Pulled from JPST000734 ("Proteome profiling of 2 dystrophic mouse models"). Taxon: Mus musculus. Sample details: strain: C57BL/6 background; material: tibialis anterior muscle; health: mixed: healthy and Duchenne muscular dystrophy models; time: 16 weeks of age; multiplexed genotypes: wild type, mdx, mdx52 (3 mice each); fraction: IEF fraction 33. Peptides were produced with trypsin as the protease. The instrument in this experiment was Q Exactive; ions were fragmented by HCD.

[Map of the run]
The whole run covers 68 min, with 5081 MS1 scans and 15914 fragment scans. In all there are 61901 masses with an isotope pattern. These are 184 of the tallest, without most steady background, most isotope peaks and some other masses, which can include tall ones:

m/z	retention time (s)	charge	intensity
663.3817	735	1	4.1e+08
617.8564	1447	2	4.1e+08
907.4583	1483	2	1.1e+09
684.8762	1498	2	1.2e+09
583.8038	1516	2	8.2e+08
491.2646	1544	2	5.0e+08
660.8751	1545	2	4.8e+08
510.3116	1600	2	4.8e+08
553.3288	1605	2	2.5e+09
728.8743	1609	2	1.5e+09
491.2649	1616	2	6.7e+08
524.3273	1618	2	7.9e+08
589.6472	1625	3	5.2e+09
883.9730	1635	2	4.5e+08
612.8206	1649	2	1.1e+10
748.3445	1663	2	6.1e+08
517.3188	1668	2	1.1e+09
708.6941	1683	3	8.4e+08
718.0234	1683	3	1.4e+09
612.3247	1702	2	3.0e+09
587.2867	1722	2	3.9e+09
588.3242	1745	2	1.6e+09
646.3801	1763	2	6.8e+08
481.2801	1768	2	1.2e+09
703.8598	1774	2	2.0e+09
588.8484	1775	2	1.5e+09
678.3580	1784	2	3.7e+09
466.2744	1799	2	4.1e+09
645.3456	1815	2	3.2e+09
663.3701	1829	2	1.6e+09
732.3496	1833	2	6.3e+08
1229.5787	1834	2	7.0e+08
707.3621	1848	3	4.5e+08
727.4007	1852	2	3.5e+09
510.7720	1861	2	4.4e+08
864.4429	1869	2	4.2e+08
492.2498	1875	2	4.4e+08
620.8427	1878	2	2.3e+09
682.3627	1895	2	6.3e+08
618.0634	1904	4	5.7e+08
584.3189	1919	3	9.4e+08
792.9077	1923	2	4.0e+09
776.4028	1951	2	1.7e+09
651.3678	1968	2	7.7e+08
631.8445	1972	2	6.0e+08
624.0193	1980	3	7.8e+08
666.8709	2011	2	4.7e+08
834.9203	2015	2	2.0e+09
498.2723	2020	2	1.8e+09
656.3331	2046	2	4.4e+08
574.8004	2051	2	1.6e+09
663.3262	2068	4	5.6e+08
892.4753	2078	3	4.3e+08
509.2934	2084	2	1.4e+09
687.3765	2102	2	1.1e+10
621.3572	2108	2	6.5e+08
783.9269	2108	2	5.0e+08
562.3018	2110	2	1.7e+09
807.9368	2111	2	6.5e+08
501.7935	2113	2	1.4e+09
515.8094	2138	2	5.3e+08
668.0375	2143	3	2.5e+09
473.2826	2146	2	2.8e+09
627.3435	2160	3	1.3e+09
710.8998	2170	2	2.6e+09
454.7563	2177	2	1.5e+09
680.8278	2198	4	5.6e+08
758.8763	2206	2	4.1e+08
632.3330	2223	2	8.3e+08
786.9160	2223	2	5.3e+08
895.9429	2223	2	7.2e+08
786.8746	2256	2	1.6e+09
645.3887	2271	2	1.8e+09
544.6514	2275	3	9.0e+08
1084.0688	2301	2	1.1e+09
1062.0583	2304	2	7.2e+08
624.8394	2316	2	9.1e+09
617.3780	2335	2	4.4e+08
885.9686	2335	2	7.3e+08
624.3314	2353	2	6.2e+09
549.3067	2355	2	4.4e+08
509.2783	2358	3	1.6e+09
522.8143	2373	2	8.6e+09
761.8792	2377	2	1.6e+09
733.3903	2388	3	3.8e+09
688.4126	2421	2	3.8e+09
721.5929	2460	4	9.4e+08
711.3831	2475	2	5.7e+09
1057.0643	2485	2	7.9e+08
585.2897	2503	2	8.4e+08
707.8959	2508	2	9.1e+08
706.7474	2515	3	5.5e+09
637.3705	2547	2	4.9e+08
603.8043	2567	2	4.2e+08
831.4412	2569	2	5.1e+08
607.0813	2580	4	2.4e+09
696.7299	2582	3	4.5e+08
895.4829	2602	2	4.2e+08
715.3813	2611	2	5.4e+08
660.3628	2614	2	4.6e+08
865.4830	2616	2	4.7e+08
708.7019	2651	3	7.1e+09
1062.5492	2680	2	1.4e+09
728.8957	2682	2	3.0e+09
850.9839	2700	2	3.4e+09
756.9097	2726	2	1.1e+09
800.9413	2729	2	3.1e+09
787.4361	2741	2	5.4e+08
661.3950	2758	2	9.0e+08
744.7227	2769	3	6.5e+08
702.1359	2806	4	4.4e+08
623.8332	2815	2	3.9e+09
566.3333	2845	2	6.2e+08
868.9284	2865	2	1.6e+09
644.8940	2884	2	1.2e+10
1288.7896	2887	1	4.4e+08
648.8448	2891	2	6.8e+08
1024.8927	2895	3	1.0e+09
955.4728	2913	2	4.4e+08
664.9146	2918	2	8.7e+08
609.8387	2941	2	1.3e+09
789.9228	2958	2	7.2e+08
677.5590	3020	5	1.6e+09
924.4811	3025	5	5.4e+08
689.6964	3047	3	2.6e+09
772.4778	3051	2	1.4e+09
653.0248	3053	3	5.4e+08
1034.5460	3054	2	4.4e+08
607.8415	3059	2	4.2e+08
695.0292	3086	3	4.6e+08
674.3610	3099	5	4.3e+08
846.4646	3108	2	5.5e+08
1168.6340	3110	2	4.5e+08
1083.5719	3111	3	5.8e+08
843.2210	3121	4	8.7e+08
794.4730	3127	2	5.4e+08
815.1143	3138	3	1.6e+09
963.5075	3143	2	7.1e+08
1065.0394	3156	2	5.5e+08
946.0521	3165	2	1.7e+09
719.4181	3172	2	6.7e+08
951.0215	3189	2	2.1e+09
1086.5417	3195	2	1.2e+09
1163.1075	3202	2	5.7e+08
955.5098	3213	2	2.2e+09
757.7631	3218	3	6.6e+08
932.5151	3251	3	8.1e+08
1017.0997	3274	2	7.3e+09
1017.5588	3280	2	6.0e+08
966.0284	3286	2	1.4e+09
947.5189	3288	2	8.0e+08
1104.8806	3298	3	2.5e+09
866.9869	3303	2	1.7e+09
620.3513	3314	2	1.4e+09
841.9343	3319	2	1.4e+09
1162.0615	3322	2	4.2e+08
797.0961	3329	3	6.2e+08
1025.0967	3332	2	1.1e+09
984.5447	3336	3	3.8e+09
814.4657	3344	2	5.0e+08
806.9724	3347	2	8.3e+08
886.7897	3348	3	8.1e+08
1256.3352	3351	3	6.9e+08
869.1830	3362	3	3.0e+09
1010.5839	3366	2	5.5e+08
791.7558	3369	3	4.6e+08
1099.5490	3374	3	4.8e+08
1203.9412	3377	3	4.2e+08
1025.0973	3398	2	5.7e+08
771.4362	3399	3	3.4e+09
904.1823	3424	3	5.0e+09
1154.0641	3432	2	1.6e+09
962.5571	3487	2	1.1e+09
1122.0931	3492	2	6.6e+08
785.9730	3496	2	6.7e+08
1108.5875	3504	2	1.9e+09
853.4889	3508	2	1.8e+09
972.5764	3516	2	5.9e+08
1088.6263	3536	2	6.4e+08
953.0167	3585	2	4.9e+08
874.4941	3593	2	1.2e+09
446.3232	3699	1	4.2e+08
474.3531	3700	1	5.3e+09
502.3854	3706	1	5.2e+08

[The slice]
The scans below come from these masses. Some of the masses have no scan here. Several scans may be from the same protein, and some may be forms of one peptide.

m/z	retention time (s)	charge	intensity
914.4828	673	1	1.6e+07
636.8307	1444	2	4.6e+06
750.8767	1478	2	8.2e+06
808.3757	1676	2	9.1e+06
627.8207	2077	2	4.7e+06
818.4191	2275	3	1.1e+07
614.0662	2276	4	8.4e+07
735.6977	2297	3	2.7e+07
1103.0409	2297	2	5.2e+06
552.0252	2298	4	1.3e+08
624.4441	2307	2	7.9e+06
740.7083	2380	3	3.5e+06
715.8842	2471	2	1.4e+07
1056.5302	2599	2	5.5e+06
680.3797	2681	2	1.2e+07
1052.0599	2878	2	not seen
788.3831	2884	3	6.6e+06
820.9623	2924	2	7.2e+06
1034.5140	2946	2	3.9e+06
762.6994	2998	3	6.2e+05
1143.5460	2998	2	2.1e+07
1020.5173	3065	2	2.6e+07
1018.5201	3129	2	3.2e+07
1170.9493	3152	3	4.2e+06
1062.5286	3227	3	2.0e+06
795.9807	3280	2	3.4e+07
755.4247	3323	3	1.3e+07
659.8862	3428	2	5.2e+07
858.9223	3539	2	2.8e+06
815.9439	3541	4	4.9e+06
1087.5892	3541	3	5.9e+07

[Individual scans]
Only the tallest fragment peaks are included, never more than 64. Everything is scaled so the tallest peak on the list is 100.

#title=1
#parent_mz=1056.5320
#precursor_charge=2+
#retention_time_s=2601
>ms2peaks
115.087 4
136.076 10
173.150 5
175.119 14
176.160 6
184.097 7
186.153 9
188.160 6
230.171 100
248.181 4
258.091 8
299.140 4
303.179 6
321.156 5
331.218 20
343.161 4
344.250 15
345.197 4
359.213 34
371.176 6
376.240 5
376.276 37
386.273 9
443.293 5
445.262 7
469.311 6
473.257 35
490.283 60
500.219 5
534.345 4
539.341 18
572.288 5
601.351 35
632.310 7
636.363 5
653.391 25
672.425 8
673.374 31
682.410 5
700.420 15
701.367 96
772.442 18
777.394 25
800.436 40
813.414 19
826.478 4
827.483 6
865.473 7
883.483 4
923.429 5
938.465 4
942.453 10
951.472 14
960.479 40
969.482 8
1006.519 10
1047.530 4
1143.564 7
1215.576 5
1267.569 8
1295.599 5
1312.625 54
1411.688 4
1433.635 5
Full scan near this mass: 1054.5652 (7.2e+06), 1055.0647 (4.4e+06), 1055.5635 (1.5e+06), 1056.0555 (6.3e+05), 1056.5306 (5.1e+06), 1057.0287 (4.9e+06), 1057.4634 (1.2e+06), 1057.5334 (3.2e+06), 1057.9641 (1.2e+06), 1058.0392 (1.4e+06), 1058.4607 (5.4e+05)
Suggested sequence: (tmt)-ENK(succ)VPC(cam)LEC(cam)NYK(tmt)
Match confidence: good
Competing matches: none
Protein: Titin (Ttn, A2ASS6)
Assignments: 376.276: y1, 539.341: y2, 813.414: y4, 942.453: y5, 1215.576: y7, 1312.625: y8, 1411.688: y9, 359.213: b1, 473.257: b2, 701.367: b3, 800.436: b4, 636.363: y3-NH3, 1295.599: y8-NH3, 331.218: a1, 445.262: a2, 673.374: a3, 772.442: a4, 1047.530: p-H2O 2+, 258.091: internal-PC(cam), 343.161: internal-NK(succ), 371.176: internal-PC(cam)L, 500.219: internal-PC(cam)LE, 136.076: imm Y, 230.171: tag ion

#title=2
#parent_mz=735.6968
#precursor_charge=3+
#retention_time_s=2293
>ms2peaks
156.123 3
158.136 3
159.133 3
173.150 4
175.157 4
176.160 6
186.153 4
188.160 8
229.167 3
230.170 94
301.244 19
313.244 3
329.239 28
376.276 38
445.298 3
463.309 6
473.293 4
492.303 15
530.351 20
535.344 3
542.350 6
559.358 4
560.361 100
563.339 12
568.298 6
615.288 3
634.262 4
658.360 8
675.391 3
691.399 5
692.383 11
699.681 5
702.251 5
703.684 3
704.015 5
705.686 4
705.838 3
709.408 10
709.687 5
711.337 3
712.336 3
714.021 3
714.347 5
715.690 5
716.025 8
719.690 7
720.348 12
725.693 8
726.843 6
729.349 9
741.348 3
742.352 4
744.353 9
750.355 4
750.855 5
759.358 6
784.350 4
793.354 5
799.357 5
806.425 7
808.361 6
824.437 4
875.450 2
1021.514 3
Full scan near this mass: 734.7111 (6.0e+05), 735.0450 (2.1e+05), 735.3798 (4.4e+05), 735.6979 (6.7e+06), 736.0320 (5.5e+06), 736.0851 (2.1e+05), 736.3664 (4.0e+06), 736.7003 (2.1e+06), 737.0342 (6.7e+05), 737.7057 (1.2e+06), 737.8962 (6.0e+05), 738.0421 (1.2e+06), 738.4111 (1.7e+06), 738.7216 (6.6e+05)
Suggested sequence: (tmt)-VYAENSAGLSSPSDPSK(tmt) with a calcium ion in place of two protons (+37.947 Da) (unlocalised)
Match confidence: good
Competing matches: none
Protein: Titin (Ttn, A2ASS6)
Assignments: 376.276: y1, 463.309: y2, 560.361: y3, 329.239: b1, 492.303: b2, 563.339: b3, 692.383: b4, 806.425: b5, 1021.514: b8, 445.298: y2-H2O, 542.350: y3-H2O, 875.450: b6-H2O, 301.244: a1, 535.344: a3, 230.170: tag ion

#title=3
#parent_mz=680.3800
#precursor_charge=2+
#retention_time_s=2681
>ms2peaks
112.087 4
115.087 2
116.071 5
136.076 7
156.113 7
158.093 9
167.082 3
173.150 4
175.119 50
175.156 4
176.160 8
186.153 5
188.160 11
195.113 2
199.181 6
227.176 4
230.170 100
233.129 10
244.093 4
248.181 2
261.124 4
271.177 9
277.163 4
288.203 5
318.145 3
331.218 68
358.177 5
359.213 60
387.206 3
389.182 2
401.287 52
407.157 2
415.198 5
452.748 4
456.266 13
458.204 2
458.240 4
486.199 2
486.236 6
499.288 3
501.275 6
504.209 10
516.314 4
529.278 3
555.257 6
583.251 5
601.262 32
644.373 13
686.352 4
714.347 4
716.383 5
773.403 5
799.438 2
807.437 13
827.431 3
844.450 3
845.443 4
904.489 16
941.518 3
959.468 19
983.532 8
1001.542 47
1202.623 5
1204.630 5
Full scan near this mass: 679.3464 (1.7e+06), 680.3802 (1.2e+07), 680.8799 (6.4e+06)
Suggested sequence: (tmt)-EPPYGADILR
Match confidence: firm
Competing matches: none
Protein: Isoleucine--tRNA ligase, mitochondrial (Iars2, Q8BIJ6)
Assignments: 175.119: y1, 288.203: y2, 401.287: y3, 516.314: y4, 644.373: y6, 807.437: y7, 904.489: y8, 452.748: y8 2+, 1001.542: y9, 501.275: y9 2+, 359.213: b1, 456.266: b2, 716.383: b4, 773.403: b5, 959.468: b7, 158.093: y1-NH3, 271.177: y2-NH3, 499.288: y4-NH3, 983.532: y9-H2O, 331.218: a1, 195.113: internal-PP, 199.181: internal-IL-CO, 227.176: internal-IL, 233.129: internal-PY-CO, 244.093: internal-GAD, 261.124: internal-PY, 318.145: internal-PYG, 358.177: internal-PPY, 389.182: internal-PYGA, 407.157: internal-YGAD, 415.198: internal-PPYG, 486.236: internal-PPYGA, 504.209: internal-PYGAD, 601.262: internal-PPYGAD, 112.087: imm R-NH3, 136.076: imm Y, 230.170: tag ion

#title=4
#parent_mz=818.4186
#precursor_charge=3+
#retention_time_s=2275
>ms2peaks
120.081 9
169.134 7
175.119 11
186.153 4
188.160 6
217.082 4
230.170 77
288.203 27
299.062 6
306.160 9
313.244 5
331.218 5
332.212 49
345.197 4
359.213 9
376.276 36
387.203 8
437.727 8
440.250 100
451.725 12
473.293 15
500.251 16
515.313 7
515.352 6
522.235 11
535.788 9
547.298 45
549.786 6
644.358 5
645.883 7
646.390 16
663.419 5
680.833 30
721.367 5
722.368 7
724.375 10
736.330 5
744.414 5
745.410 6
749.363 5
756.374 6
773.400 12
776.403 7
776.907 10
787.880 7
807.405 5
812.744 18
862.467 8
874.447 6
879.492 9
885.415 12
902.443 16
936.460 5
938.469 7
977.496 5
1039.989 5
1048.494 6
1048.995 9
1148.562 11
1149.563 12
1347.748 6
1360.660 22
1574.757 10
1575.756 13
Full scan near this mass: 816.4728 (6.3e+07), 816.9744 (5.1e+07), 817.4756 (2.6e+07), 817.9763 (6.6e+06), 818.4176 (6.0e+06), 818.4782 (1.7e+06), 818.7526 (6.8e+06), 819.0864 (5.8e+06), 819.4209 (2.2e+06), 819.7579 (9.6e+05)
Suggested sequence: (tmt)-EREEEPVFDVDSEMRK(tmt)
Match confidence: firm
Competing matches: none
Protein: Titin (Ttn, A2ASS6)
Assignments: 376.276: y1, 663.419: y3, 332.212: y3 2+, 879.492: y5, 440.250: y5 2+, 547.298: y7 2+, 776.403: y11 2+, 359.213: b1, 515.313: b2, 644.358: b3, 773.400: b4, 387.203: b4 2+, 902.443: b5, 451.725: b5 2+, 500.251: b6 2+, 549.786: b7 2+, 1360.660: b9, 680.833: b9 2+, 1574.757: b11, 787.880: b11 2+, 515.352: y2-NH3, 646.390: y3-NH3, 862.467: y5-NH3, 977.496: y6-NH3, 756.374: b4-NH3, 885.415: b5-NH3, 721.367: b10-H2O 2+, 331.218: a1, 745.410: a4, 874.447: a5, 812.744: p-NH3 3+, 217.082: internal-SE, 120.081: imm F, 230.170: tag ion, 776.907: y11 2+ M+1, 1575.756: b11 M+1

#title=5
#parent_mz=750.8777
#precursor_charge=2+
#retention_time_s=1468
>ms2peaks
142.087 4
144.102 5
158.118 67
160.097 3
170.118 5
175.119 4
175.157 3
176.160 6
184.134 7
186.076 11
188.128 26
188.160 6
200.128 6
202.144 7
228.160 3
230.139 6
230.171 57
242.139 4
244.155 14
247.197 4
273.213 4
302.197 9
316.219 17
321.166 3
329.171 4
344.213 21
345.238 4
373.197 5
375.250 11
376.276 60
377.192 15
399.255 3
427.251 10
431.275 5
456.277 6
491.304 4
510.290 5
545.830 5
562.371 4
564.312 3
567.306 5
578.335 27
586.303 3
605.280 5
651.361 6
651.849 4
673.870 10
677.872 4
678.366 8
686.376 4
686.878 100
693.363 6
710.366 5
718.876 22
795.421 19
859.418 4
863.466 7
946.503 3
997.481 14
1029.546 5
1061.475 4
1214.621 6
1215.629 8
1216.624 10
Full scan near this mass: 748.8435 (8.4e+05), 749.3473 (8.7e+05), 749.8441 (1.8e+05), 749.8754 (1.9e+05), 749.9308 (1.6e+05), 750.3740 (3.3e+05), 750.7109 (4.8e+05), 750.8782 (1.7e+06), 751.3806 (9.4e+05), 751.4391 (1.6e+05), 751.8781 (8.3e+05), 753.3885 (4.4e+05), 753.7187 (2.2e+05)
Suggested sequence: (tmt)-NM(ox)M(ox)GLDSDK(tmt)
Match confidence: firm
Competing matches: none
Protein: Myelin protein P0 (Mpz, A0A5F8MPM4)
Assignments: 376.276: y1, 491.304: y2, 578.335: y3, 693.363: y4, 863.466: y6, 344.213: b1, 946.503: y7-CH4SO, 427.251: b2-CH4SO, 859.418: b6-CH4SO, 1061.475: b8-CH4SO, 316.219: a1, 718.876: p-CH4SO 2+, 230.171: tag ion

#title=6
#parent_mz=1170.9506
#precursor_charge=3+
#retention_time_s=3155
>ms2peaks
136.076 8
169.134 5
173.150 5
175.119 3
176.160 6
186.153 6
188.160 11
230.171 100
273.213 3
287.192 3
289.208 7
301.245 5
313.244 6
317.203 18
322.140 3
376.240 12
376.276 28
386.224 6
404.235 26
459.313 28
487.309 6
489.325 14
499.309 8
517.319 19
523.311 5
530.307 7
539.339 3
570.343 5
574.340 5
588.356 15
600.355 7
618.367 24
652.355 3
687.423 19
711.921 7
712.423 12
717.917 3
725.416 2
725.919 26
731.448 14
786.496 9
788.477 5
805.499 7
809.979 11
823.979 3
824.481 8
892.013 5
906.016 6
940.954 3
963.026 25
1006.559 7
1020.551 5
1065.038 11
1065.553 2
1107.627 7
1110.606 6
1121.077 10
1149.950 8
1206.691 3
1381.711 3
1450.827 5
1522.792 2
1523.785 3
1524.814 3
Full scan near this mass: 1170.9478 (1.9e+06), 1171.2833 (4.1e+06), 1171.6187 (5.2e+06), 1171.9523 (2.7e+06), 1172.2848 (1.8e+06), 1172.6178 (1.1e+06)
Suggested sequence: (tmt)-SSITLGW(diox)SK(tmt)PVYDGGSDVTGYVVEM(ox)K(tmt)
Match confidence: good
Competing matches: none
Protein: Titin (Ttn, A2ASS6)
Assignments: 376.276: y1, 523.311: y2, 652.355: y3, 1065.553: y25 3+, 317.203: b1, 404.235: b2, 517.319: b3, 618.367: b4, 731.448: b5, 788.477: b6, 1450.827: b9, 725.919: b9 2+, 823.979: b11 2+, 963.026: b13 2+, 1121.077: b17 2+, 459.313: y2-CH4SO, 588.356: y3-CH4SO, 687.423: y4-CH4SO, 786.496: y5-CH4SO, 1107.627: y8-CH4SO, 1206.691: y9-CH4SO, 1522.792: y13-CH4SO, 386.224: b2-H2O, 499.309: b3-H2O, 600.355: b4-H2O, 289.208: a1, 376.240: a2, 489.325: a3, 322.140: internal-TGY, 136.076: imm Y, 230.171: tag ion, 1523.785: y13-CH4SO M+1

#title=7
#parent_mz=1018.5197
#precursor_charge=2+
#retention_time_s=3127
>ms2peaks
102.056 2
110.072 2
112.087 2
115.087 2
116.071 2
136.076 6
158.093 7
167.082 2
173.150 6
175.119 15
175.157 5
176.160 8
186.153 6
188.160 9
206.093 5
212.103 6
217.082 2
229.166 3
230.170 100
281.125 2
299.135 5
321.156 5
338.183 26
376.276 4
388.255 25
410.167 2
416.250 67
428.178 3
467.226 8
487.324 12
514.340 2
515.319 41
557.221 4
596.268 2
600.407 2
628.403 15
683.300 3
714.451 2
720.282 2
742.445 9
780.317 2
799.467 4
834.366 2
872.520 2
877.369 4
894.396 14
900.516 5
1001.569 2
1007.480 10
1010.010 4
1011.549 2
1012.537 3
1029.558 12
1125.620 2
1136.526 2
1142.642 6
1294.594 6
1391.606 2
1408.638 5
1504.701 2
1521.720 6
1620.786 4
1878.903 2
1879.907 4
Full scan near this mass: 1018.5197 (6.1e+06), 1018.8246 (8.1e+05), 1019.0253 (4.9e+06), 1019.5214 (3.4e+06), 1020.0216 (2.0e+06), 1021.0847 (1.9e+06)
Suggested sequence: (tmt)-WVLNGTELPNSEEYR
Match confidence: firm
Competing matches: none
Protein: Titin (Ttn, A2ASS6)
Assignments: 175.119: y1, 338.183: y2, 467.226: y3, 596.268: y4, 683.300: y5, 894.396: y7, 1007.480: y8, 1136.526: y9, 1294.594: y11, 1408.638: y12, 1521.720: y13, 1620.786: y14, 416.250: b1, 515.319: b2, 628.403: b3, 742.445: b4, 799.467: b5, 900.516: b6, 1029.558: b7, 1142.642: b8, 158.093: y1-NH3, 321.156: y2-NH3, 780.317: y6-NH3, 877.369: y7-NH3, 1391.606: y12-NH3, 1504.701: y13-NH3, 1011.549: b7-H2O, 1012.537: b7-NH3, 1125.620: b8-NH3, 388.255: a1, 487.324: a2, 600.407: a3, 714.451: a4, 872.520: a6, 1001.569: a7, 1010.010: p-NH3 2+, 212.103: internal-PN, 217.082: internal-SE, 281.125: internal-PNS-H2O, 299.135: internal-PNS, 428.178: internal-PNSE, 557.221: internal-PNSEE, 720.282: internal-PNSEEY, 102.056: imm E, 112.087: imm R-NH3, 136.076: imm Y, 230.170: tag ion

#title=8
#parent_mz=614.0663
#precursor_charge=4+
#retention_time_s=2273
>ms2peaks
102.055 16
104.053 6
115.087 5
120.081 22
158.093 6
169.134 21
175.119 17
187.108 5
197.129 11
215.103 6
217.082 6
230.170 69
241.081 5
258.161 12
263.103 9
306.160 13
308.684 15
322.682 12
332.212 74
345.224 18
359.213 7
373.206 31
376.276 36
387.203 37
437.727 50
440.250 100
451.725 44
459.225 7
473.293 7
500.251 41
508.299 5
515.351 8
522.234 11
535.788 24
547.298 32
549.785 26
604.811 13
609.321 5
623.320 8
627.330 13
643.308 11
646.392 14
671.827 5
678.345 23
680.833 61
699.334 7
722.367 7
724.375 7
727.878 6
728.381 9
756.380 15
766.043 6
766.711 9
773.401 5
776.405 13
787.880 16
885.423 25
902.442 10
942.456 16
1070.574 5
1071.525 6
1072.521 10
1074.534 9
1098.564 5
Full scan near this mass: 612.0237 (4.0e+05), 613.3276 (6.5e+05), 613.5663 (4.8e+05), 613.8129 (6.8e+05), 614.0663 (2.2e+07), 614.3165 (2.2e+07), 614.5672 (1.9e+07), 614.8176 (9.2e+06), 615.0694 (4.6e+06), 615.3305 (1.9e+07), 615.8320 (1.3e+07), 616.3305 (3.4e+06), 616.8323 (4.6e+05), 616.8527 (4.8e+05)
The same neutral mass as scan 4, at another charge and at about the same time. Shared peaks include scan 4's b7 2+, b9 2+, b11 2+, y1, y3 2+, y5 2+, y7 2+ and y11 2+.
Suggested sequence: (tmt)-EREEEPVFDVDSEMRK(tmt)
Match confidence: firm
Competing matches: none
Protein: Titin (Ttn, A2ASS6)
Assignments: 376.276: y1, 332.212: y3 2+, 440.250: y5 2+, 547.298: y7 2+, 604.811: y8 2+, 678.345: y9 2+, 727.878: y10 2+, 776.405: y11 2+, 359.213: b1, 258.161: b2 2+, 322.682: b3 2+, 773.401: b4, 387.203: b4 2+, 902.442: b5, 451.725: b5 2+, 500.251: b6 2+, 1098.564: b7, 549.785: b7 2+, 623.320: b8 2+, 680.833: b9 2+, 787.880: b11 2+, 515.351: y2-NH3, 646.392: y3-NH3, 627.330: b3-NH3, 756.380: b4-NH3, 885.423: b5-NH3, 671.827: b9-H2O 2+, 1070.574: a7, 169.134: internal-PV-CO, 187.108: internal-DV-CO, 197.129: internal-PV, 215.103: internal-DV, 217.082: internal-SE, 263.103: internal-FD, 459.225: internal-PVFD, 102.055: imm E, 104.053: imm M, 120.081: imm F, 230.170: tag ion, 728.381: y10 2+ M+1

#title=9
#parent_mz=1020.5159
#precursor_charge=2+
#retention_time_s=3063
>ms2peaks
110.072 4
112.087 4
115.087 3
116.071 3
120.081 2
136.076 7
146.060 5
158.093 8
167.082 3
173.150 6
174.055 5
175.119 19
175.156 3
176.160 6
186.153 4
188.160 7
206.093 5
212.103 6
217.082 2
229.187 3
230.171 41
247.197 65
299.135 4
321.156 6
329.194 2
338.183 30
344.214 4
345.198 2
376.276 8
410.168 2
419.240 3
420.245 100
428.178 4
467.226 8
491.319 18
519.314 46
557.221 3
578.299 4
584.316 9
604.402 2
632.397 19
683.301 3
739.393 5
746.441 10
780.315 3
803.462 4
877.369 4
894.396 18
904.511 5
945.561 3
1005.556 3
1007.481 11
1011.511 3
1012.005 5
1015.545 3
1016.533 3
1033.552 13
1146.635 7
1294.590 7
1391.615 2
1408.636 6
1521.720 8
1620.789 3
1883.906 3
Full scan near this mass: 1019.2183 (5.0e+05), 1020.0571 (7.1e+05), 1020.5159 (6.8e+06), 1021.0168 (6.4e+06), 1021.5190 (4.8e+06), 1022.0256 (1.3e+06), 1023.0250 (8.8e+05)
Relative to scan 7, this peptide measures about 3.99 Da heavier. The peaks in common include that scan's y3, y5, y7, y8, y11, y12, y13 and y14. Moved by the same mass: scan 7's b1 to 420.245, b2 to 519.314, b3 to 632.397, b4 to 746.441, b5 to 803.462.
Suggested sequence: (tmt)-W(kyn)VLNGTELPNSEEYR
Match confidence: good
Competing matches: none
Protein: Titin (Ttn, A2ASS6)
Assignments: 175.119: y1, 338.183: y2, 467.226: y3, 683.301: y5, 894.396: y7, 1007.481: y8, 1294.590: y11, 1408.636: y12, 1521.720: y13, 1620.789: y14, 420.245: b1, 519.314: b2, 632.397: b3, 746.441: b4, 803.462: b5, 904.511: b6, 1033.552: b7, 1146.635: b8, 158.093: y1-NH3, 321.156: y2-NH3, 780.315: y6-NH3, 877.369: y7-NH3, 1391.615: y12-NH3, 1015.545: b7-H2O, 1016.533: b7-NH3, 491.319: a2, 604.402: a3, 1005.556: a7, 1011.511: p-H2O 2+, 1012.005: p-NH3 2+, 212.103: internal-PN, 217.082: internal-SE, 299.135: internal-PNS, 428.178: internal-PNSE, 557.221: internal-PNSEE, 112.087: imm R-NH3, 136.076: imm Y, 230.171: tag ion

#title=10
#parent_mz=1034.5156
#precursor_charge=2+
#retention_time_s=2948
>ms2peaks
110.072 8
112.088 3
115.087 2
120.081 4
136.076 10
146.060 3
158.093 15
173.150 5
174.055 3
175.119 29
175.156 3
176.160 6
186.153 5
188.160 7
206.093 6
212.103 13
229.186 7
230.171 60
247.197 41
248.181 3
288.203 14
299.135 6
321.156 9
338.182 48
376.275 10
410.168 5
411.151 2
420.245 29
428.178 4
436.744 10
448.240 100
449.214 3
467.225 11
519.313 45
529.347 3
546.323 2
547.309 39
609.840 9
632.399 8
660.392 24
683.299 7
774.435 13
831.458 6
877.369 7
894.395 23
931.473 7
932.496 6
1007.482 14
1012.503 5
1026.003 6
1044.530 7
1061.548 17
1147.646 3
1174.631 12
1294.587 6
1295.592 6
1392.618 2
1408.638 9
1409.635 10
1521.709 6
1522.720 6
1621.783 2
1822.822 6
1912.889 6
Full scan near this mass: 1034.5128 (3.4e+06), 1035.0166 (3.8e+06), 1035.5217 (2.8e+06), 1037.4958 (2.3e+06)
Against scan 7, the neutral mass is about 31.99 Da heavier. Recurring here: that scan's y2, y3, y5, y7, y8, y11, y12 and y13. Shifted by that mass: that scan's b1 to 448.240, b2 to 547.309, b3 to 660.392, b4 to 774.435, b5 to 831.458.
Suggested sequence: (tmt)-W(diox)VLNGTELPNSEEYR
Match confidence: good
Competing matches: none
Protein: Titin (Ttn, A2ASS6)
Assignments: 175.119: y1, 338.182: y2, 467.225: y3, 683.299: y5, 894.395: y7, 1007.482: y8, 1294.587: y11, 1408.638: y12, 1521.709: y13, 448.240: b1, 547.309: b2, 660.392: b3, 774.435: b4, 831.458: b5, 932.496: b6, 1061.548: b7, 1174.631: b8, 158.093: y1-NH3, 321.156: y2-NH3, 449.214: y3-H2O, 877.369: y7-NH3, 1044.530: b7-NH3, 420.245: a1, 519.313: a2, 632.399: a3, 1026.003: p-NH3 2+, 212.103: internal-PN, 299.135: internal-PNS, 428.178: internal-PNSE, 112.088: imm R-NH3, 136.076: imm Y, 230.171: tag ion, 1295.592: y11 M+1, 1409.635: y12 M+1, 1522.720: y13 M+1

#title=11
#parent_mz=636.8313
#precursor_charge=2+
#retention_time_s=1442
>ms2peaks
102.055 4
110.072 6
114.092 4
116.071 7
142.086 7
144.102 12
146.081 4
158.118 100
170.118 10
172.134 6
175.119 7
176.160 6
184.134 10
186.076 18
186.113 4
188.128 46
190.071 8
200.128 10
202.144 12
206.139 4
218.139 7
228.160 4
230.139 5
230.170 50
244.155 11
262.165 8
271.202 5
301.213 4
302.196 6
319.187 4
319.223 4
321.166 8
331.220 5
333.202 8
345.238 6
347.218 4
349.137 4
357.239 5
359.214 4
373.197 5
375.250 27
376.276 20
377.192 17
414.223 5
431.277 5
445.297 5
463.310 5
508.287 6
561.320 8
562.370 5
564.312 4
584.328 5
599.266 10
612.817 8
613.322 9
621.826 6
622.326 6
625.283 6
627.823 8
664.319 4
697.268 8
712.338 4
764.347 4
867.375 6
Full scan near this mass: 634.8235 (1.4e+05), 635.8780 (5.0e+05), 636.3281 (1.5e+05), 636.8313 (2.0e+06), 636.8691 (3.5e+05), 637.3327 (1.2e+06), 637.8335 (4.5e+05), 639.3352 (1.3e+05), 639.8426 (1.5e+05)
Suggested sequence: (tmt)-EGQDISK(tmt) + a calcium ion in place of two protons (+37.947 Da) (site open)
Match confidence: tentative
Competing matches: none
Protein: Titin (Ttn, A2ASS6), if the peptide is right
Assignments: 376.276: y1, 463.310: y2, 359.214: b1, 697.268: b4, 445.297: y2-H2O, 712.338: y4-NH3, 331.220: a1, 627.823: p-H2O 2+, 102.055: imm E, 230.170: tag ion

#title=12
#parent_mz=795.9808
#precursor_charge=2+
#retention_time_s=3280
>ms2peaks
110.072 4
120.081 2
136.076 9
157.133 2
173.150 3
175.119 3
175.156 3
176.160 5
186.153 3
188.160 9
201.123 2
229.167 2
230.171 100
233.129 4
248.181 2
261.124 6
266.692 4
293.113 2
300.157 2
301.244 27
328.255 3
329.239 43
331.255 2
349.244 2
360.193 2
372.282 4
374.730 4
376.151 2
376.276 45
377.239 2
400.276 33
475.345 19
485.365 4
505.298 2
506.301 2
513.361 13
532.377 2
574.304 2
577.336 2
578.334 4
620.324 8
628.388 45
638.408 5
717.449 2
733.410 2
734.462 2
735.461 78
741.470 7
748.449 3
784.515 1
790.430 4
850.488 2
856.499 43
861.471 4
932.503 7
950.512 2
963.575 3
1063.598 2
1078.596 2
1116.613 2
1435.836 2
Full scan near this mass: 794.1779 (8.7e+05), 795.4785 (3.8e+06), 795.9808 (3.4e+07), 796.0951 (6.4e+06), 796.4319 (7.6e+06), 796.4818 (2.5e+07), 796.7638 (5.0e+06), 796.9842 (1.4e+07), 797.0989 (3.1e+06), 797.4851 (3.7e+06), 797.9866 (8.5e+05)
Suggested sequence: (tmt)-VALDLDPYVK(tmt)
Match confidence: firm
Competing matches: none
Protein: SNARE-associated protein Snapin (Snapin, Q9Z266)
Assignments: 376.276: y1, 475.345: y2, 638.408: y3, 735.461: y4, 850.488: y5, 963.575: y6, 1078.596: y7, 329.239: b1, 400.276: b2, 513.361: b3, 628.388: b4, 741.470: b5, 856.499: b6, 1116.613: b8, 717.449: y4-H2O, 301.244: a1, 372.282: a2, 485.365: a3, 233.129: internal-PY-CO, 261.124: internal-PY, 300.157: internal-ALD, 360.193: internal-PYV, 376.151: internal-DPY, 136.076: imm Y, 230.171: tag ion
Probable co-eluting peptide: (tmt)-FQDLGAAYEVLSDSEK(tmt)R, 3+, precursor 796.09. Ions: 175.119: y1, 505.298: b2, 532.377: y2, 620.324: b3, 733.410: b4, 748.449: y4, 790.430: b5, 861.471: b6, 932.503: b7, 950.512: y6, 1063.598: y7

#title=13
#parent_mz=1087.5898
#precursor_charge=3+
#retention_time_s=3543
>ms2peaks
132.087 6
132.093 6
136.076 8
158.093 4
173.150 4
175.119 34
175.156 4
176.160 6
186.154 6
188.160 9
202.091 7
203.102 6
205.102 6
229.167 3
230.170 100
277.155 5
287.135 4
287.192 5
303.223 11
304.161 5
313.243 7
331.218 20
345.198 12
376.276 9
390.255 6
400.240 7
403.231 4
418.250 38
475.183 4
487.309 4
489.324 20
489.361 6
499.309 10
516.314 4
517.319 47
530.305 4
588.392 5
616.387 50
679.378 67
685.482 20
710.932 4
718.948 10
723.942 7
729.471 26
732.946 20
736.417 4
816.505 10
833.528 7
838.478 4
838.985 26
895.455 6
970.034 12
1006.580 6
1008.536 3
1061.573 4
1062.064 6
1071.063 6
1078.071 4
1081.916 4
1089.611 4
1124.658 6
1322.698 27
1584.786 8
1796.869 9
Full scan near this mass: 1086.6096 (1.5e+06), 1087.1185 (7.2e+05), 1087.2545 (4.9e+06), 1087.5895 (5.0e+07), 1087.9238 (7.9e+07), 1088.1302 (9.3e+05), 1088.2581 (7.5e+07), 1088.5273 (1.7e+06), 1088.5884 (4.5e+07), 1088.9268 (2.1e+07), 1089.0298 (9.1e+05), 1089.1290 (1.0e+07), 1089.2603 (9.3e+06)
Suggested sequence: (tmt)-TSVVLSW(kyn)TK(tmt)PDFDGGSIITDYLVER
Match confidence: good
Competing matches: none
Protein: Titin (Ttn, A2ASS6)
Assignments: 175.119: y1, 304.161: y2, 403.231: y3, 516.314: y4, 679.378: y5, 895.455: y7, 1008.536: y8, 1322.698: y12, 1584.786: y14, 1796.869: y16, 331.218: b1, 418.250: b2, 517.319: b3, 616.387: b4, 729.471: b5, 816.505: b6, 1006.580: b7, 732.946: b9 2+, 838.985: b11 2+, 970.034: b13 2+, 158.093: y1-NH3, 287.135: y2-NH3, 400.240: b2-H2O, 499.309: b3-H2O, 1089.611: b8-H2O, 723.942: b9-H2O 2+, 1061.573: b16-H2O 2+, 1062.064: b16-NH3 2+, 303.223: a1, 390.255: a2, 489.324: a3, 588.392: a4, 1081.916: p-NH3 3+, 277.155: internal-YL, 475.183: internal-PDFD, 736.417: internal-SW(kyn)TK(tmt), 136.076: imm Y, 230.170: tag ion

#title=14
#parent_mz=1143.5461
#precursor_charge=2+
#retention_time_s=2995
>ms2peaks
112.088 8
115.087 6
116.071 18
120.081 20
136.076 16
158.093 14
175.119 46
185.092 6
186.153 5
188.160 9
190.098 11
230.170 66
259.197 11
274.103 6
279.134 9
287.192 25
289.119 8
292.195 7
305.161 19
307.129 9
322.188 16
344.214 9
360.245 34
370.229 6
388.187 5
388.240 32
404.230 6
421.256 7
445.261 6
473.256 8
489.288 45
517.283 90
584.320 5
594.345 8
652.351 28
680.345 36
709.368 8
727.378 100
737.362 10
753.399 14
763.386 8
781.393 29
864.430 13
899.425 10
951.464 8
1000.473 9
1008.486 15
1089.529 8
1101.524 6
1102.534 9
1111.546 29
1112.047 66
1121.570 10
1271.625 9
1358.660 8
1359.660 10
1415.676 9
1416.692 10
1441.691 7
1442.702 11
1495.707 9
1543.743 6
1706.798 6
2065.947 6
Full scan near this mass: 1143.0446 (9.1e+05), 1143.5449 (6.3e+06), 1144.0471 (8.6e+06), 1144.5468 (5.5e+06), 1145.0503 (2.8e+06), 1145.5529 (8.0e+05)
Suggested sequence: (tmt)-GTEYTM(ox)SGLTTGDE(me)YVFR
Match confidence: good
Competing matches: none
Protein: Titin (Ttn, A2ASS6)
Assignments: 175.119: y1, 322.188: y2, 421.256: y3, 584.320: y4, 727.378: y5, 899.425: y7, 1000.473: y8, 1101.524: y9, 1271.625: y11, 1358.660: y12, 287.192: b1, 388.240: b2, 517.283: b3, 680.345: b4, 781.393: b5, 158.093: y1-NH3, 305.161: y2-NH3, 404.230: y3-NH3, 709.368: y5-H2O, 1441.691: y13-CH4SO, 370.229: b2-H2O, 763.386: b5-H2O, 864.430: b6-CH4SO, 951.464: b7-CH4SO, 1008.486: b8-CH4SO, 1121.570: b9-CH4SO, 1495.707: b13-CH4SO, 259.197: a1, 360.245: a2, 489.288: a3, 652.351: a4, 753.399: a5, 1111.546: p-CH4SO 2+, 274.103: internal-TGD, 279.134: internal-E(me)Y-CO, 289.119: internal-E(me)Y-H2O, 307.129: internal-E(me)Y, 112.088: imm R-NH3, 120.081: imm F, 136.076: imm Y, 230.170: tag ion, 1112.047: p-CH4SO 2+ M+1, 1359.660: y12 M+1, 1442.702: y13-CH4SO M+1

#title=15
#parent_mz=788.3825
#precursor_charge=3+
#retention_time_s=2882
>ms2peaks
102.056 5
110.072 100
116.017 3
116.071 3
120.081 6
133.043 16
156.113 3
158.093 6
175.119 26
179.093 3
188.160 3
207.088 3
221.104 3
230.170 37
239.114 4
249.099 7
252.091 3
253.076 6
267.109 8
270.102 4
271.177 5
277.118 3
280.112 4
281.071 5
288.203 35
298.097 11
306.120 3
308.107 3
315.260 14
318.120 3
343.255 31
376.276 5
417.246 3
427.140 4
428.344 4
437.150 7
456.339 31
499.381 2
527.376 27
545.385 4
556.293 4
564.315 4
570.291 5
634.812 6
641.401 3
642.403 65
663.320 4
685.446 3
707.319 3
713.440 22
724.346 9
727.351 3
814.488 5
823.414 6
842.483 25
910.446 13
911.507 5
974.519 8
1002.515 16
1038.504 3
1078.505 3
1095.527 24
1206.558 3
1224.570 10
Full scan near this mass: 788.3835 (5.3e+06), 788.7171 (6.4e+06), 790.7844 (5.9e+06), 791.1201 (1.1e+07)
Suggested sequence: (tmt)-LLAN(deam)AEC(cam)HEGQSVC(cam)FEIR
Match confidence: firm
Competing matches: none
Protein: Titin (Ttn, A2ASS6)
Assignments: 175.119: y1, 288.203: y2, 417.246: y3, 564.315: y4, 724.346: y5, 823.414: y6, 910.446: y7, 1038.504: y8, 1095.527: y9, 1224.570: y10, 343.255: b1, 456.339: b2, 527.376: b3, 642.403: b4, 713.440: b5, 842.483: b6, 1002.515: b7, 570.291: b8 2+, 634.812: b9 2+, 663.320: b10 2+, 727.351: b11 2+, 158.093: y1-NH3, 271.177: y2-NH3, 707.319: y5-NH3, 1078.505: y9-NH3, 1206.558: y10-H2O, 315.260: a1, 428.344: a2, 499.381: a3, 685.446: a5, 814.488: a6, 974.519: a7, 239.114: internal-HE-CO, 249.099: internal-HE-H2O, 267.109: internal-HE, 270.102: internal-C(cam)H-CO, 277.118: internal-FE, 280.112: internal-C(cam)F-CO, 298.097: internal-C(cam)H, 308.107: internal-C(cam)F, 427.140: internal-EC(cam)H, 437.150: internal-C(cam)FE, 102.056: imm E, 110.072: imm H, 120.081: imm F, 133.043: imm C(cam), 230.170: tag ion

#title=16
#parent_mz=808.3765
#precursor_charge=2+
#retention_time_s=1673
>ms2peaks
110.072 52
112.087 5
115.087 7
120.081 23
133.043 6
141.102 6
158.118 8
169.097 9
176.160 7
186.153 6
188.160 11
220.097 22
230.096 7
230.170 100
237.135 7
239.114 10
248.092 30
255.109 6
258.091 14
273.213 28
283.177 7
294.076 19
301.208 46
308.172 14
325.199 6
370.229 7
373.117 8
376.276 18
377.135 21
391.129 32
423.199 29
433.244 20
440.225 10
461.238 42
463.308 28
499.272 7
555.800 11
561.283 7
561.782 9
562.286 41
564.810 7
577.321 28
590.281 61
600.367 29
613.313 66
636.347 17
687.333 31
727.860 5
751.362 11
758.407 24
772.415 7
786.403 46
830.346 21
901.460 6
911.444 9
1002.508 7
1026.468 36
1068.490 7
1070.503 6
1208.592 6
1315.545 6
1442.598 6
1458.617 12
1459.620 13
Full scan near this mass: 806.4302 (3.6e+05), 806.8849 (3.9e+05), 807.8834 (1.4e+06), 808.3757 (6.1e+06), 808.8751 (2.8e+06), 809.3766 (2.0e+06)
Suggested sequence: (tmt)-AC(cam)EPVPARDPC(cam)D
Match confidence: firm
Competing matches: none
Protein: Titin (Ttn, A2ASS6)
Assignments: 294.076: y2, 391.129: y3, 830.346: y7, 1026.468: y9, 1315.545: y11, 301.208: b1, 461.238: b2, 590.281: b3, 687.333: b4, 786.403: b5, 555.800: b8 2+, 613.313: b9 2+, 373.117: y3-H2O, 1208.592: b9-NH3, 273.213: a1, 433.244: a2, 562.286: a3, 758.407: a5, 141.102: internal-PA-CO, 169.097: internal-PA, 230.096: internal-PC(cam)-CO, 258.091: internal-PC(cam), 325.199: internal-PAR, 440.225: internal-PARD, 636.347: internal-PVPARD, 112.087: imm R-NH3, 133.043: imm C(cam), 230.170: tag ion

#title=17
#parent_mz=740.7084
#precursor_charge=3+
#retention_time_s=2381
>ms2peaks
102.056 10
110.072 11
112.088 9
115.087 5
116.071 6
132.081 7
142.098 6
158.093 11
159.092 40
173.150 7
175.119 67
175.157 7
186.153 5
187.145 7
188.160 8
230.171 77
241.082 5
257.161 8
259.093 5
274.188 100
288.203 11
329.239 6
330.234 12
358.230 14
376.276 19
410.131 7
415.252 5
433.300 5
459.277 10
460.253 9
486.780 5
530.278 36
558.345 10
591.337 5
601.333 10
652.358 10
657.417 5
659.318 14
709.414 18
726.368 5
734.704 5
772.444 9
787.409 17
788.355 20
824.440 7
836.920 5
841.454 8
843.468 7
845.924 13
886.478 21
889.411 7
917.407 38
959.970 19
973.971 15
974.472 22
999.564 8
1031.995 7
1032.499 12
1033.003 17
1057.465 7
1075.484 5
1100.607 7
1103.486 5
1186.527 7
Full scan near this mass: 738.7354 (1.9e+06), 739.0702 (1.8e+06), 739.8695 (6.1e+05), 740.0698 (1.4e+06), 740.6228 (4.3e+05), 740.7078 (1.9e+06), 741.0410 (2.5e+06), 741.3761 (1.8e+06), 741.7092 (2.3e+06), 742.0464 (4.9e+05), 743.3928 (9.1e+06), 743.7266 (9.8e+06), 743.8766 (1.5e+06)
Suggested sequence: (tmt)-QGDEEEWTIVSTRGEVR
Match confidence: firm
Competing matches: none
Protein: Titin (Ttn, A2ASS6)
Assignments: 175.119: y1, 274.188: y2, 460.253: y4, 652.358: y11 2+, 845.924: y14 2+, 358.230: b1, 415.252: b2, 530.278: b3, 659.318: b4, 917.407: b6, 1103.486: b7, 973.971: b15 2+, 158.093: y1-NH3, 257.161: y2-NH3, 787.409: y7-NH3, 886.478: y8-NH3, 999.564: y9-NH3, 1100.607: y10-NH3, 836.920: y14-H2O 2+, 1186.527: b8-H2O, 330.234: a1, 889.411: a6, 734.704: p-H2O 3+, 241.082: internal-EE-H2O, 259.093: internal-EE, 102.056: imm E, 112.088: imm R-NH3, 159.092: imm W, 230.171: tag ion, 974.472: b15 2+ M+1

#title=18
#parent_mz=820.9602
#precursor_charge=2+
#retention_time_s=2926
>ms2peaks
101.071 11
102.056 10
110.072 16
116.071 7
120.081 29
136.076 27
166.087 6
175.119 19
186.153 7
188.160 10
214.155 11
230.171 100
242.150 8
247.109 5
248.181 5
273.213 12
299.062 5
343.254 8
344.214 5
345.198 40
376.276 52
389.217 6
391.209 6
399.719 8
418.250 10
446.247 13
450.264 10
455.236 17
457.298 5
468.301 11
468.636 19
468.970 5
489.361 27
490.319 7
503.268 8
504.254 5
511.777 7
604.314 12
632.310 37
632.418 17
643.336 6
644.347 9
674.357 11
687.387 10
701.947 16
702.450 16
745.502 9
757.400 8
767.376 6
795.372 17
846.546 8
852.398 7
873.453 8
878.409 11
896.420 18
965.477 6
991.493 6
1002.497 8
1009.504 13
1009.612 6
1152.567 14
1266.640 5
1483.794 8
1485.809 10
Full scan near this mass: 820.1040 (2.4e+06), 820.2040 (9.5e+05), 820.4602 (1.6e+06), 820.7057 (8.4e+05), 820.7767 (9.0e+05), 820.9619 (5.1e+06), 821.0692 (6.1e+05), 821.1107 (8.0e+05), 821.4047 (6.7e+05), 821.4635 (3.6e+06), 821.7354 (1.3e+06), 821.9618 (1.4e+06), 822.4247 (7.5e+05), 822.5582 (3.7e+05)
Suggested sequence: (tmt)-DTGEYTLE(me)LK(tmt)
Match confidence: good
Competing matches: none
Protein: Titin (Ttn, A2ASS6)
Assignments: 376.276: y1, 489.361: y2, 632.418: y3, 745.502: y4, 846.546: y5, 1009.612: y6, 345.198: b1, 446.247: b2, 503.268: b3, 632.310: b4, 795.372: b5, 896.420: b6, 1009.504: b7, 1152.567: b8, 878.409: b6-H2O, 991.493: b7-H2O, 418.250: a2, 604.314: a4, 767.376: a5, 102.056: imm E, 136.076: imm Y, 230.171: tag ion

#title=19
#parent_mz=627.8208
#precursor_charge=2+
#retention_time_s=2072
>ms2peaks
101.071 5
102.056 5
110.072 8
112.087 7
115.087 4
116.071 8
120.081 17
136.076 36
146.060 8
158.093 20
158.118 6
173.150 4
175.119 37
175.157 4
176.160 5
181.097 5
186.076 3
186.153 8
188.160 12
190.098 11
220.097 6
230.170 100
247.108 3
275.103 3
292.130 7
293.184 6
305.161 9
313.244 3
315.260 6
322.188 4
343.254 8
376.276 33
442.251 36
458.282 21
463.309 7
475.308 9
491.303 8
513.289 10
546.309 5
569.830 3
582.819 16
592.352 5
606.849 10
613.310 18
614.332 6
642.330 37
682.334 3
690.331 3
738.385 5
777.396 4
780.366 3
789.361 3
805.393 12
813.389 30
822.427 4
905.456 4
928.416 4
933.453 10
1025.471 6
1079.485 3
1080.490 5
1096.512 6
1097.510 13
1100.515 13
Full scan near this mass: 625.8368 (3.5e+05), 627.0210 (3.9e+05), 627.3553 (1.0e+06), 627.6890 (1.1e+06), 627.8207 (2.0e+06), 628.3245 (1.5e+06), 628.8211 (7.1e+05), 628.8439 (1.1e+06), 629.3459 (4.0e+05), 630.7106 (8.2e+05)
Suggested sequence: (tmt)-PDAEYQFR
Match confidence: firm
Competing matches: none
Protein: Titin (Ttn, A2ASS6)
Assignments: 175.119: y1, 322.188: y2, 613.310: y4, 813.389: y6, 928.416: y7, 442.251: b2, 513.289: b3, 642.330: b4, 805.393: b5, 933.453: b6, 158.093: y1-NH3, 305.161: y2-NH3, 614.332: a4, 777.396: a5, 905.456: a6, 101.071: imm Q, 102.056: imm E, 112.087: imm R-NH3, 120.081: imm F, 136.076: imm Y, 230.170: tag ion

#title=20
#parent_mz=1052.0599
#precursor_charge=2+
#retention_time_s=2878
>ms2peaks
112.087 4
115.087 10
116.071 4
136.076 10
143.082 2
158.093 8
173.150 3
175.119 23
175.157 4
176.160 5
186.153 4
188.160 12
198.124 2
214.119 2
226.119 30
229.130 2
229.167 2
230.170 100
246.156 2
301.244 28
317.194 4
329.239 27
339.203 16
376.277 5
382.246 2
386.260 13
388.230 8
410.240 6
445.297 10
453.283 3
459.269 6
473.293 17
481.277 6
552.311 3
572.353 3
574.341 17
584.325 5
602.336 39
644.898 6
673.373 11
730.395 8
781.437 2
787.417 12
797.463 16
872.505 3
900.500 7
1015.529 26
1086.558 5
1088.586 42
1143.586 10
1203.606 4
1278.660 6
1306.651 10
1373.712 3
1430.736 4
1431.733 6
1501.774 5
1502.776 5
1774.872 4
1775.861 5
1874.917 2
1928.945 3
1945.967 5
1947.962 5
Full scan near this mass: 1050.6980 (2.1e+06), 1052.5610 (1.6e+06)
Suggested sequence: (tmt)-VGSEAGGLDAGYPQLAAAAR
Match confidence: firm
Competing matches: none
Protein: Peptide chain release factor 1-like, mitochondrial (Mtrf1l, Q8BJU9)
Assignments: 175.119: y1, 246.156: y2, 317.194: y3, 388.230: y4, 459.269: y5, 572.353: y6, 797.463: y8, 1088.586: y11, 1203.606: y12, 1373.712: y14, 1430.736: y15, 1501.774: y16, 1774.872: y19, 329.239: b1, 386.260: b2, 473.293: b3, 602.336: b4, 673.373: b5, 730.395: b6, 787.417: b7, 900.500: b8, 1015.529: b9, 1086.558: b10, 1143.586: b11, 1306.651: b12, 158.093: y1-NH3, 229.130: y2-NH3, 584.325: b4-H2O, 301.244: a1, 445.297: a3, 574.341: a4, 872.505: a8, 1278.660: a12, 115.087: internal-AA-CO, 143.082: internal-AA, 198.124: internal-PQ-CO, 214.119: internal-AAA, 226.119: internal-PQ, 339.203: internal-PQL, 410.240: internal-PQLA, 481.277: internal-PQLAA, 552.311: internal-PQLAAA, 112.087: imm R-NH3, 136.076: imm Y, 230.170: tag ion, 1431.733: y15 M+1, 1502.776: y16 M+1, 1775.861: y19 M+1

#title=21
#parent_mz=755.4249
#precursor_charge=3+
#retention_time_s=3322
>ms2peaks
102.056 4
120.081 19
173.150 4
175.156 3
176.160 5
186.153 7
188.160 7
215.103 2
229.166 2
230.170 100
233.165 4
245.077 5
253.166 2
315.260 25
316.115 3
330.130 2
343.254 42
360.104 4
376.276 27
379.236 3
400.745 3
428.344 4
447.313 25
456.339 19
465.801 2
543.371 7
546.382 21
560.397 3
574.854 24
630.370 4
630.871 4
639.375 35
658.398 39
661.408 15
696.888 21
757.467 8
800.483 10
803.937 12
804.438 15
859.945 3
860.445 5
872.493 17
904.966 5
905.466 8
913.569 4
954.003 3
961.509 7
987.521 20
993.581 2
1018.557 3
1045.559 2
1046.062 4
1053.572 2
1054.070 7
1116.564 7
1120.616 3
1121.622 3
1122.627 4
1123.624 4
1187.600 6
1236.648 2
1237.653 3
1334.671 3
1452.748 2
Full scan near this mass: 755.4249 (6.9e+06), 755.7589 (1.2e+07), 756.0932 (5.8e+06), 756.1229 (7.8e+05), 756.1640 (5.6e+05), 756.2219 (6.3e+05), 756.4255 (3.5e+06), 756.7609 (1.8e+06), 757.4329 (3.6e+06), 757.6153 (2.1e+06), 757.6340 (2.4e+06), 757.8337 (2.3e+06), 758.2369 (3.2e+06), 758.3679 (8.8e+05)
Suggested sequence: (tmt)-LLSDVDDEAFIRDVAK(tmt)
Match confidence: fair
Competing matches: none
Assignments: 376.276: y1, 447.313: y2, 546.382: y3, 661.408: y4, 465.801: y6 2+, 574.854: y8 2+, 639.375: y9 2+, 696.888: y10 2+, 803.937: y12 2+, 904.966: y14 2+, 961.509: y15 2+, 343.254: b1, 456.339: b2, 543.371: b3, 658.398: b4, 757.467: b5, 872.493: b6, 987.521: b7, 1116.564: b8, 1187.600: b9, 1334.671: b10, 859.945: b13 2+, 800.483: y5-NH3, 400.745: y5-NH3 2+, 913.569: y6-NH3, 630.370: y9-H2O 2+, 315.260: a1, 428.344: a2, 215.103: internal-DV, 245.077: internal-DE, 316.115: internal-DEA, 330.130: internal-DVD, 360.104: internal-DDE, 102.056: imm E, 120.081: imm F, 230.170: tag ion, 630.871: y9-H2O 2+ M+1, 804.438: y12 2+ M+1, 860.445: b13 2+ M+1, 905.466: y14 2+ M+1

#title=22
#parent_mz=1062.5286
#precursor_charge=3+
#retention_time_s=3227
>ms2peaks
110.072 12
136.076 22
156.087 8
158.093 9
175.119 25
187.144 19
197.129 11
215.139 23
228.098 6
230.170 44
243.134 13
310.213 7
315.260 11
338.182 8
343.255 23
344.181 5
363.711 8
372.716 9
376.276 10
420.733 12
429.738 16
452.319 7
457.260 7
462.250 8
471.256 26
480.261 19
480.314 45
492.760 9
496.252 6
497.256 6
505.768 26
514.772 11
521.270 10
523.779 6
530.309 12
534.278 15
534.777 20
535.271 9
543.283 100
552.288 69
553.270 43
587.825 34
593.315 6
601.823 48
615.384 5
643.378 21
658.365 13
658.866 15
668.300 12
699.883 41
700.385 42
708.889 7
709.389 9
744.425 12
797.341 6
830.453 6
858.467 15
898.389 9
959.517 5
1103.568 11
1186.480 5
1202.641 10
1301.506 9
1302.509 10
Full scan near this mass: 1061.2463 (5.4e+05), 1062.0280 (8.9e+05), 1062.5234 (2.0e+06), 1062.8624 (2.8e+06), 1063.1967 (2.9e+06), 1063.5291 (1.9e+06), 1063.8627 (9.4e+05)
Suggested sequence: (tmt)-IHYTNTSGVLTLEILDC(cam)QTEDGGTYR
Match confidence: firm
Competing matches: none
Protein: Titin (Ttn, A2ASS6)
Assignments: 175.119: y1, 338.182: y2, 496.252: y4, 553.270: y5, 668.300: y6, 797.341: y7, 898.389: y8, 1186.480: y10, 1301.506: y11, 343.255: b1, 480.314: b2, 643.378: b3, 744.425: b4, 372.716: b4 2+, 858.467: b5, 429.738: b5 2+, 959.517: b6, 480.261: b6 2+, 523.779: b7 2+, 1103.568: b8, 552.288: b8 2+, 1202.641: b9, 601.823: b9 2+, 658.365: b10 2+, 708.889: b11 2+, 158.093: y1-NH3, 363.711: b4-H2O 2+, 420.733: b5-H2O 2+, 471.256: b6-H2O 2+, 514.772: b7-H2O 2+, 543.283: b8-H2O 2+, 593.315: b9-NH3 2+, 699.883: b11-H2O 2+, 315.260: a1, 452.319: a2, 615.384: a3, 187.144: internal-LT-CO, 197.129: internal-LT-H2O, 215.139: internal-LT, 243.134: internal-LE, 344.181: internal-TLE, 110.072: imm H, 136.076: imm Y, 230.170: tag ion, 658.866: b10 2+ M+1, 700.385: b11-H2O 2+ M+1, 709.389: b11 2+ M+1, 1302.509: y11 M+1

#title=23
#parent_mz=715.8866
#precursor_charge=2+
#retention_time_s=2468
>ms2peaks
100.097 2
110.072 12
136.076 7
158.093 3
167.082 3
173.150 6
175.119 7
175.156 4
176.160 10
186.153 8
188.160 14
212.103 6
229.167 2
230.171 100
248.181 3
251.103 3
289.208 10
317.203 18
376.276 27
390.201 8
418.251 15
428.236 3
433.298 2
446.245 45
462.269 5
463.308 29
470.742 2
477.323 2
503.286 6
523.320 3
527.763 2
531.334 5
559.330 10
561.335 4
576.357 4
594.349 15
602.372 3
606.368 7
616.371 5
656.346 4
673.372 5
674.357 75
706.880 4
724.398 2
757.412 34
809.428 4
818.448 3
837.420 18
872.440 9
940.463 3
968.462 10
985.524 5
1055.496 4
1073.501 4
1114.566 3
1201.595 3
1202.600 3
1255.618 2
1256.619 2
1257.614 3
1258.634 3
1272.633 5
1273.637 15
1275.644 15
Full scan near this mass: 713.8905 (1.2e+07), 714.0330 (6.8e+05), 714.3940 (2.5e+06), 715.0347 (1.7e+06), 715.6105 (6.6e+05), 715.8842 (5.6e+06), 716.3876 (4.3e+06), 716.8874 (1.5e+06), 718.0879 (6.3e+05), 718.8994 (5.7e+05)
Suggested sequence: (tmt)-SELDYMSK(tmt)
Match confidence: firm
Competing matches: none
Protein: Titin (Ttn, A2ASS6)
Assignments: 376.276: y1, 463.308: y2, 594.349: y3, 757.412: y4, 872.440: y5, 985.524: y6, 1114.566: y7, 317.203: b1, 446.245: b2, 559.330: b3, 674.357: b4, 837.420: b5, 968.462: b6, 1055.496: b7, 428.236: b2-H2O, 656.346: b4-H2O, 289.208: a1, 418.251: a2, 531.334: a3, 809.428: a5, 940.463: a6, 706.880: p-H2O 2+, 136.076: imm Y, 230.171: tag ion

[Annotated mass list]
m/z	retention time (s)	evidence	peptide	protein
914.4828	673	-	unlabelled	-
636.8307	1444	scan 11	(tmt)-EGQDISK(tmt) with a calcium ion in place of two protons (+37.947 Da) (unlocalised) (only a guess)	Ttn, if the peptide is right
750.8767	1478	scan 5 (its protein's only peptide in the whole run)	(tmt)-NM(ox)M(ox)GLDSDK(tmt)	Mpz (rests on one peptide)
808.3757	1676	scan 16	(tmt)-AC(cam)EPVPARDPC(cam)D	Ttn
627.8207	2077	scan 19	(tmt)-PDAEYQFR	Ttn
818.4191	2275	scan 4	(tmt)-EREEEPVFDVDSEMRK(tmt)	Ttn
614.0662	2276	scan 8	(tmt)-EREEEPVFDVDSEMRK(tmt)	Ttn
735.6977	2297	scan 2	(tmt)-VYAENSAGLSSPSDPSK(tmt) with a calcium ion in place of two protons (+37.947 Da); the site is not settled	Ttn
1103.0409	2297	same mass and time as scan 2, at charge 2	(tmt)-VYAENSAGLSSPSDPSK(tmt), carrying a calcium ion in place of two protons (+37.947 Da) at an undetermined site	Ttn
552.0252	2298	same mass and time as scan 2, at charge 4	(tmt)-VYAENSAGLSSPSDPSK(tmt) plus a calcium ion in place of two protons (+37.947 Da), site not determined	Ttn
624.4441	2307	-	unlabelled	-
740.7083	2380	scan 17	(tmt)-QGDEEEWTIVSTRGEVR	Ttn
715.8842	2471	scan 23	(tmt)-SELDYMSK(tmt)	Ttn
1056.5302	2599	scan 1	(tmt)-ENK(succ)VPC(cam)LEC(cam)NYK(tmt)	Ttn
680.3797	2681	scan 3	(tmt)-EPPYGADILR	Iars2
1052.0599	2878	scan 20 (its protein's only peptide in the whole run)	(tmt)-VGSEAGGLDAGYPQLAAAAR	Mtrf1l (rests on one peptide)
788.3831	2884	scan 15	(tmt)-LLAN(deam)AEC(cam)HEGQSVC(cam)FEIR	Ttn
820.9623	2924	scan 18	(tmt)-DTGEYTLE(me)LK(tmt)	Ttn
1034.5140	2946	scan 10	(tmt)-W(diox)VLNGTELPNSEEYR	Ttn
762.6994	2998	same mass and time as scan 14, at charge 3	(tmt)-GTEYTM(ox)SGLTTGDE(me)YVFR	Ttn
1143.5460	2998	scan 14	(tmt)-GTEYTM(ox)SGLTTGDE(me)YVFR	Ttn
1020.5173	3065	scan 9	(tmt)-W(kyn)VLNGTELPNSEEYR	Ttn
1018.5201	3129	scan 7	(tmt)-WVLNGTELPNSEEYR	Ttn
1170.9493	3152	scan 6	(tmt)-SSITLGW(diox)SK(tmt)PVYDGGSDVTGYVVEM(ox)K(tmt)	Ttn
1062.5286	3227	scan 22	(tmt)-IHYTNTSGVLTLEILDC(cam)QTEDGGTYR	Ttn
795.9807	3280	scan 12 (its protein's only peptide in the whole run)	(tmt)-VALDLDPYVK(tmt)	Snapin (rests on one peptide)
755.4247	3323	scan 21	(tmt)-LLSDVDDEAFIRDVAK(tmt) (uncertain)	-
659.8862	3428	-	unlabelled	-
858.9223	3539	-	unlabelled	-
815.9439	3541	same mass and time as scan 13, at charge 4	(tmt)-TSVVLSW(kyn)TK(tmt)PDFDGGSIITDYLVER	Ttn
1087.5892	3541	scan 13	(tmt)-TSVVLSW(kyn)TK(tmt)PDFDGGSIITDYLVER	Ttn

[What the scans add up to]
- Scans 1, 2, 4, 6, 7, 8, 9, 10, 13, 14, 15, 16, 17, 18, 19, 22 and 23: 14 peptides of Titin (Ttn, A2ASS6). These scans cover residues 27464-27475, 27928-27945, 27968-27983, 28970-29012, 29266-29290, 29620-29636, 30679-30690, 31594-31603, 32185-32192, 33588-33605, 34009-34016, 34209-34234 and 34859-34873 of its 35213 residues. Scan 11 may belong here too.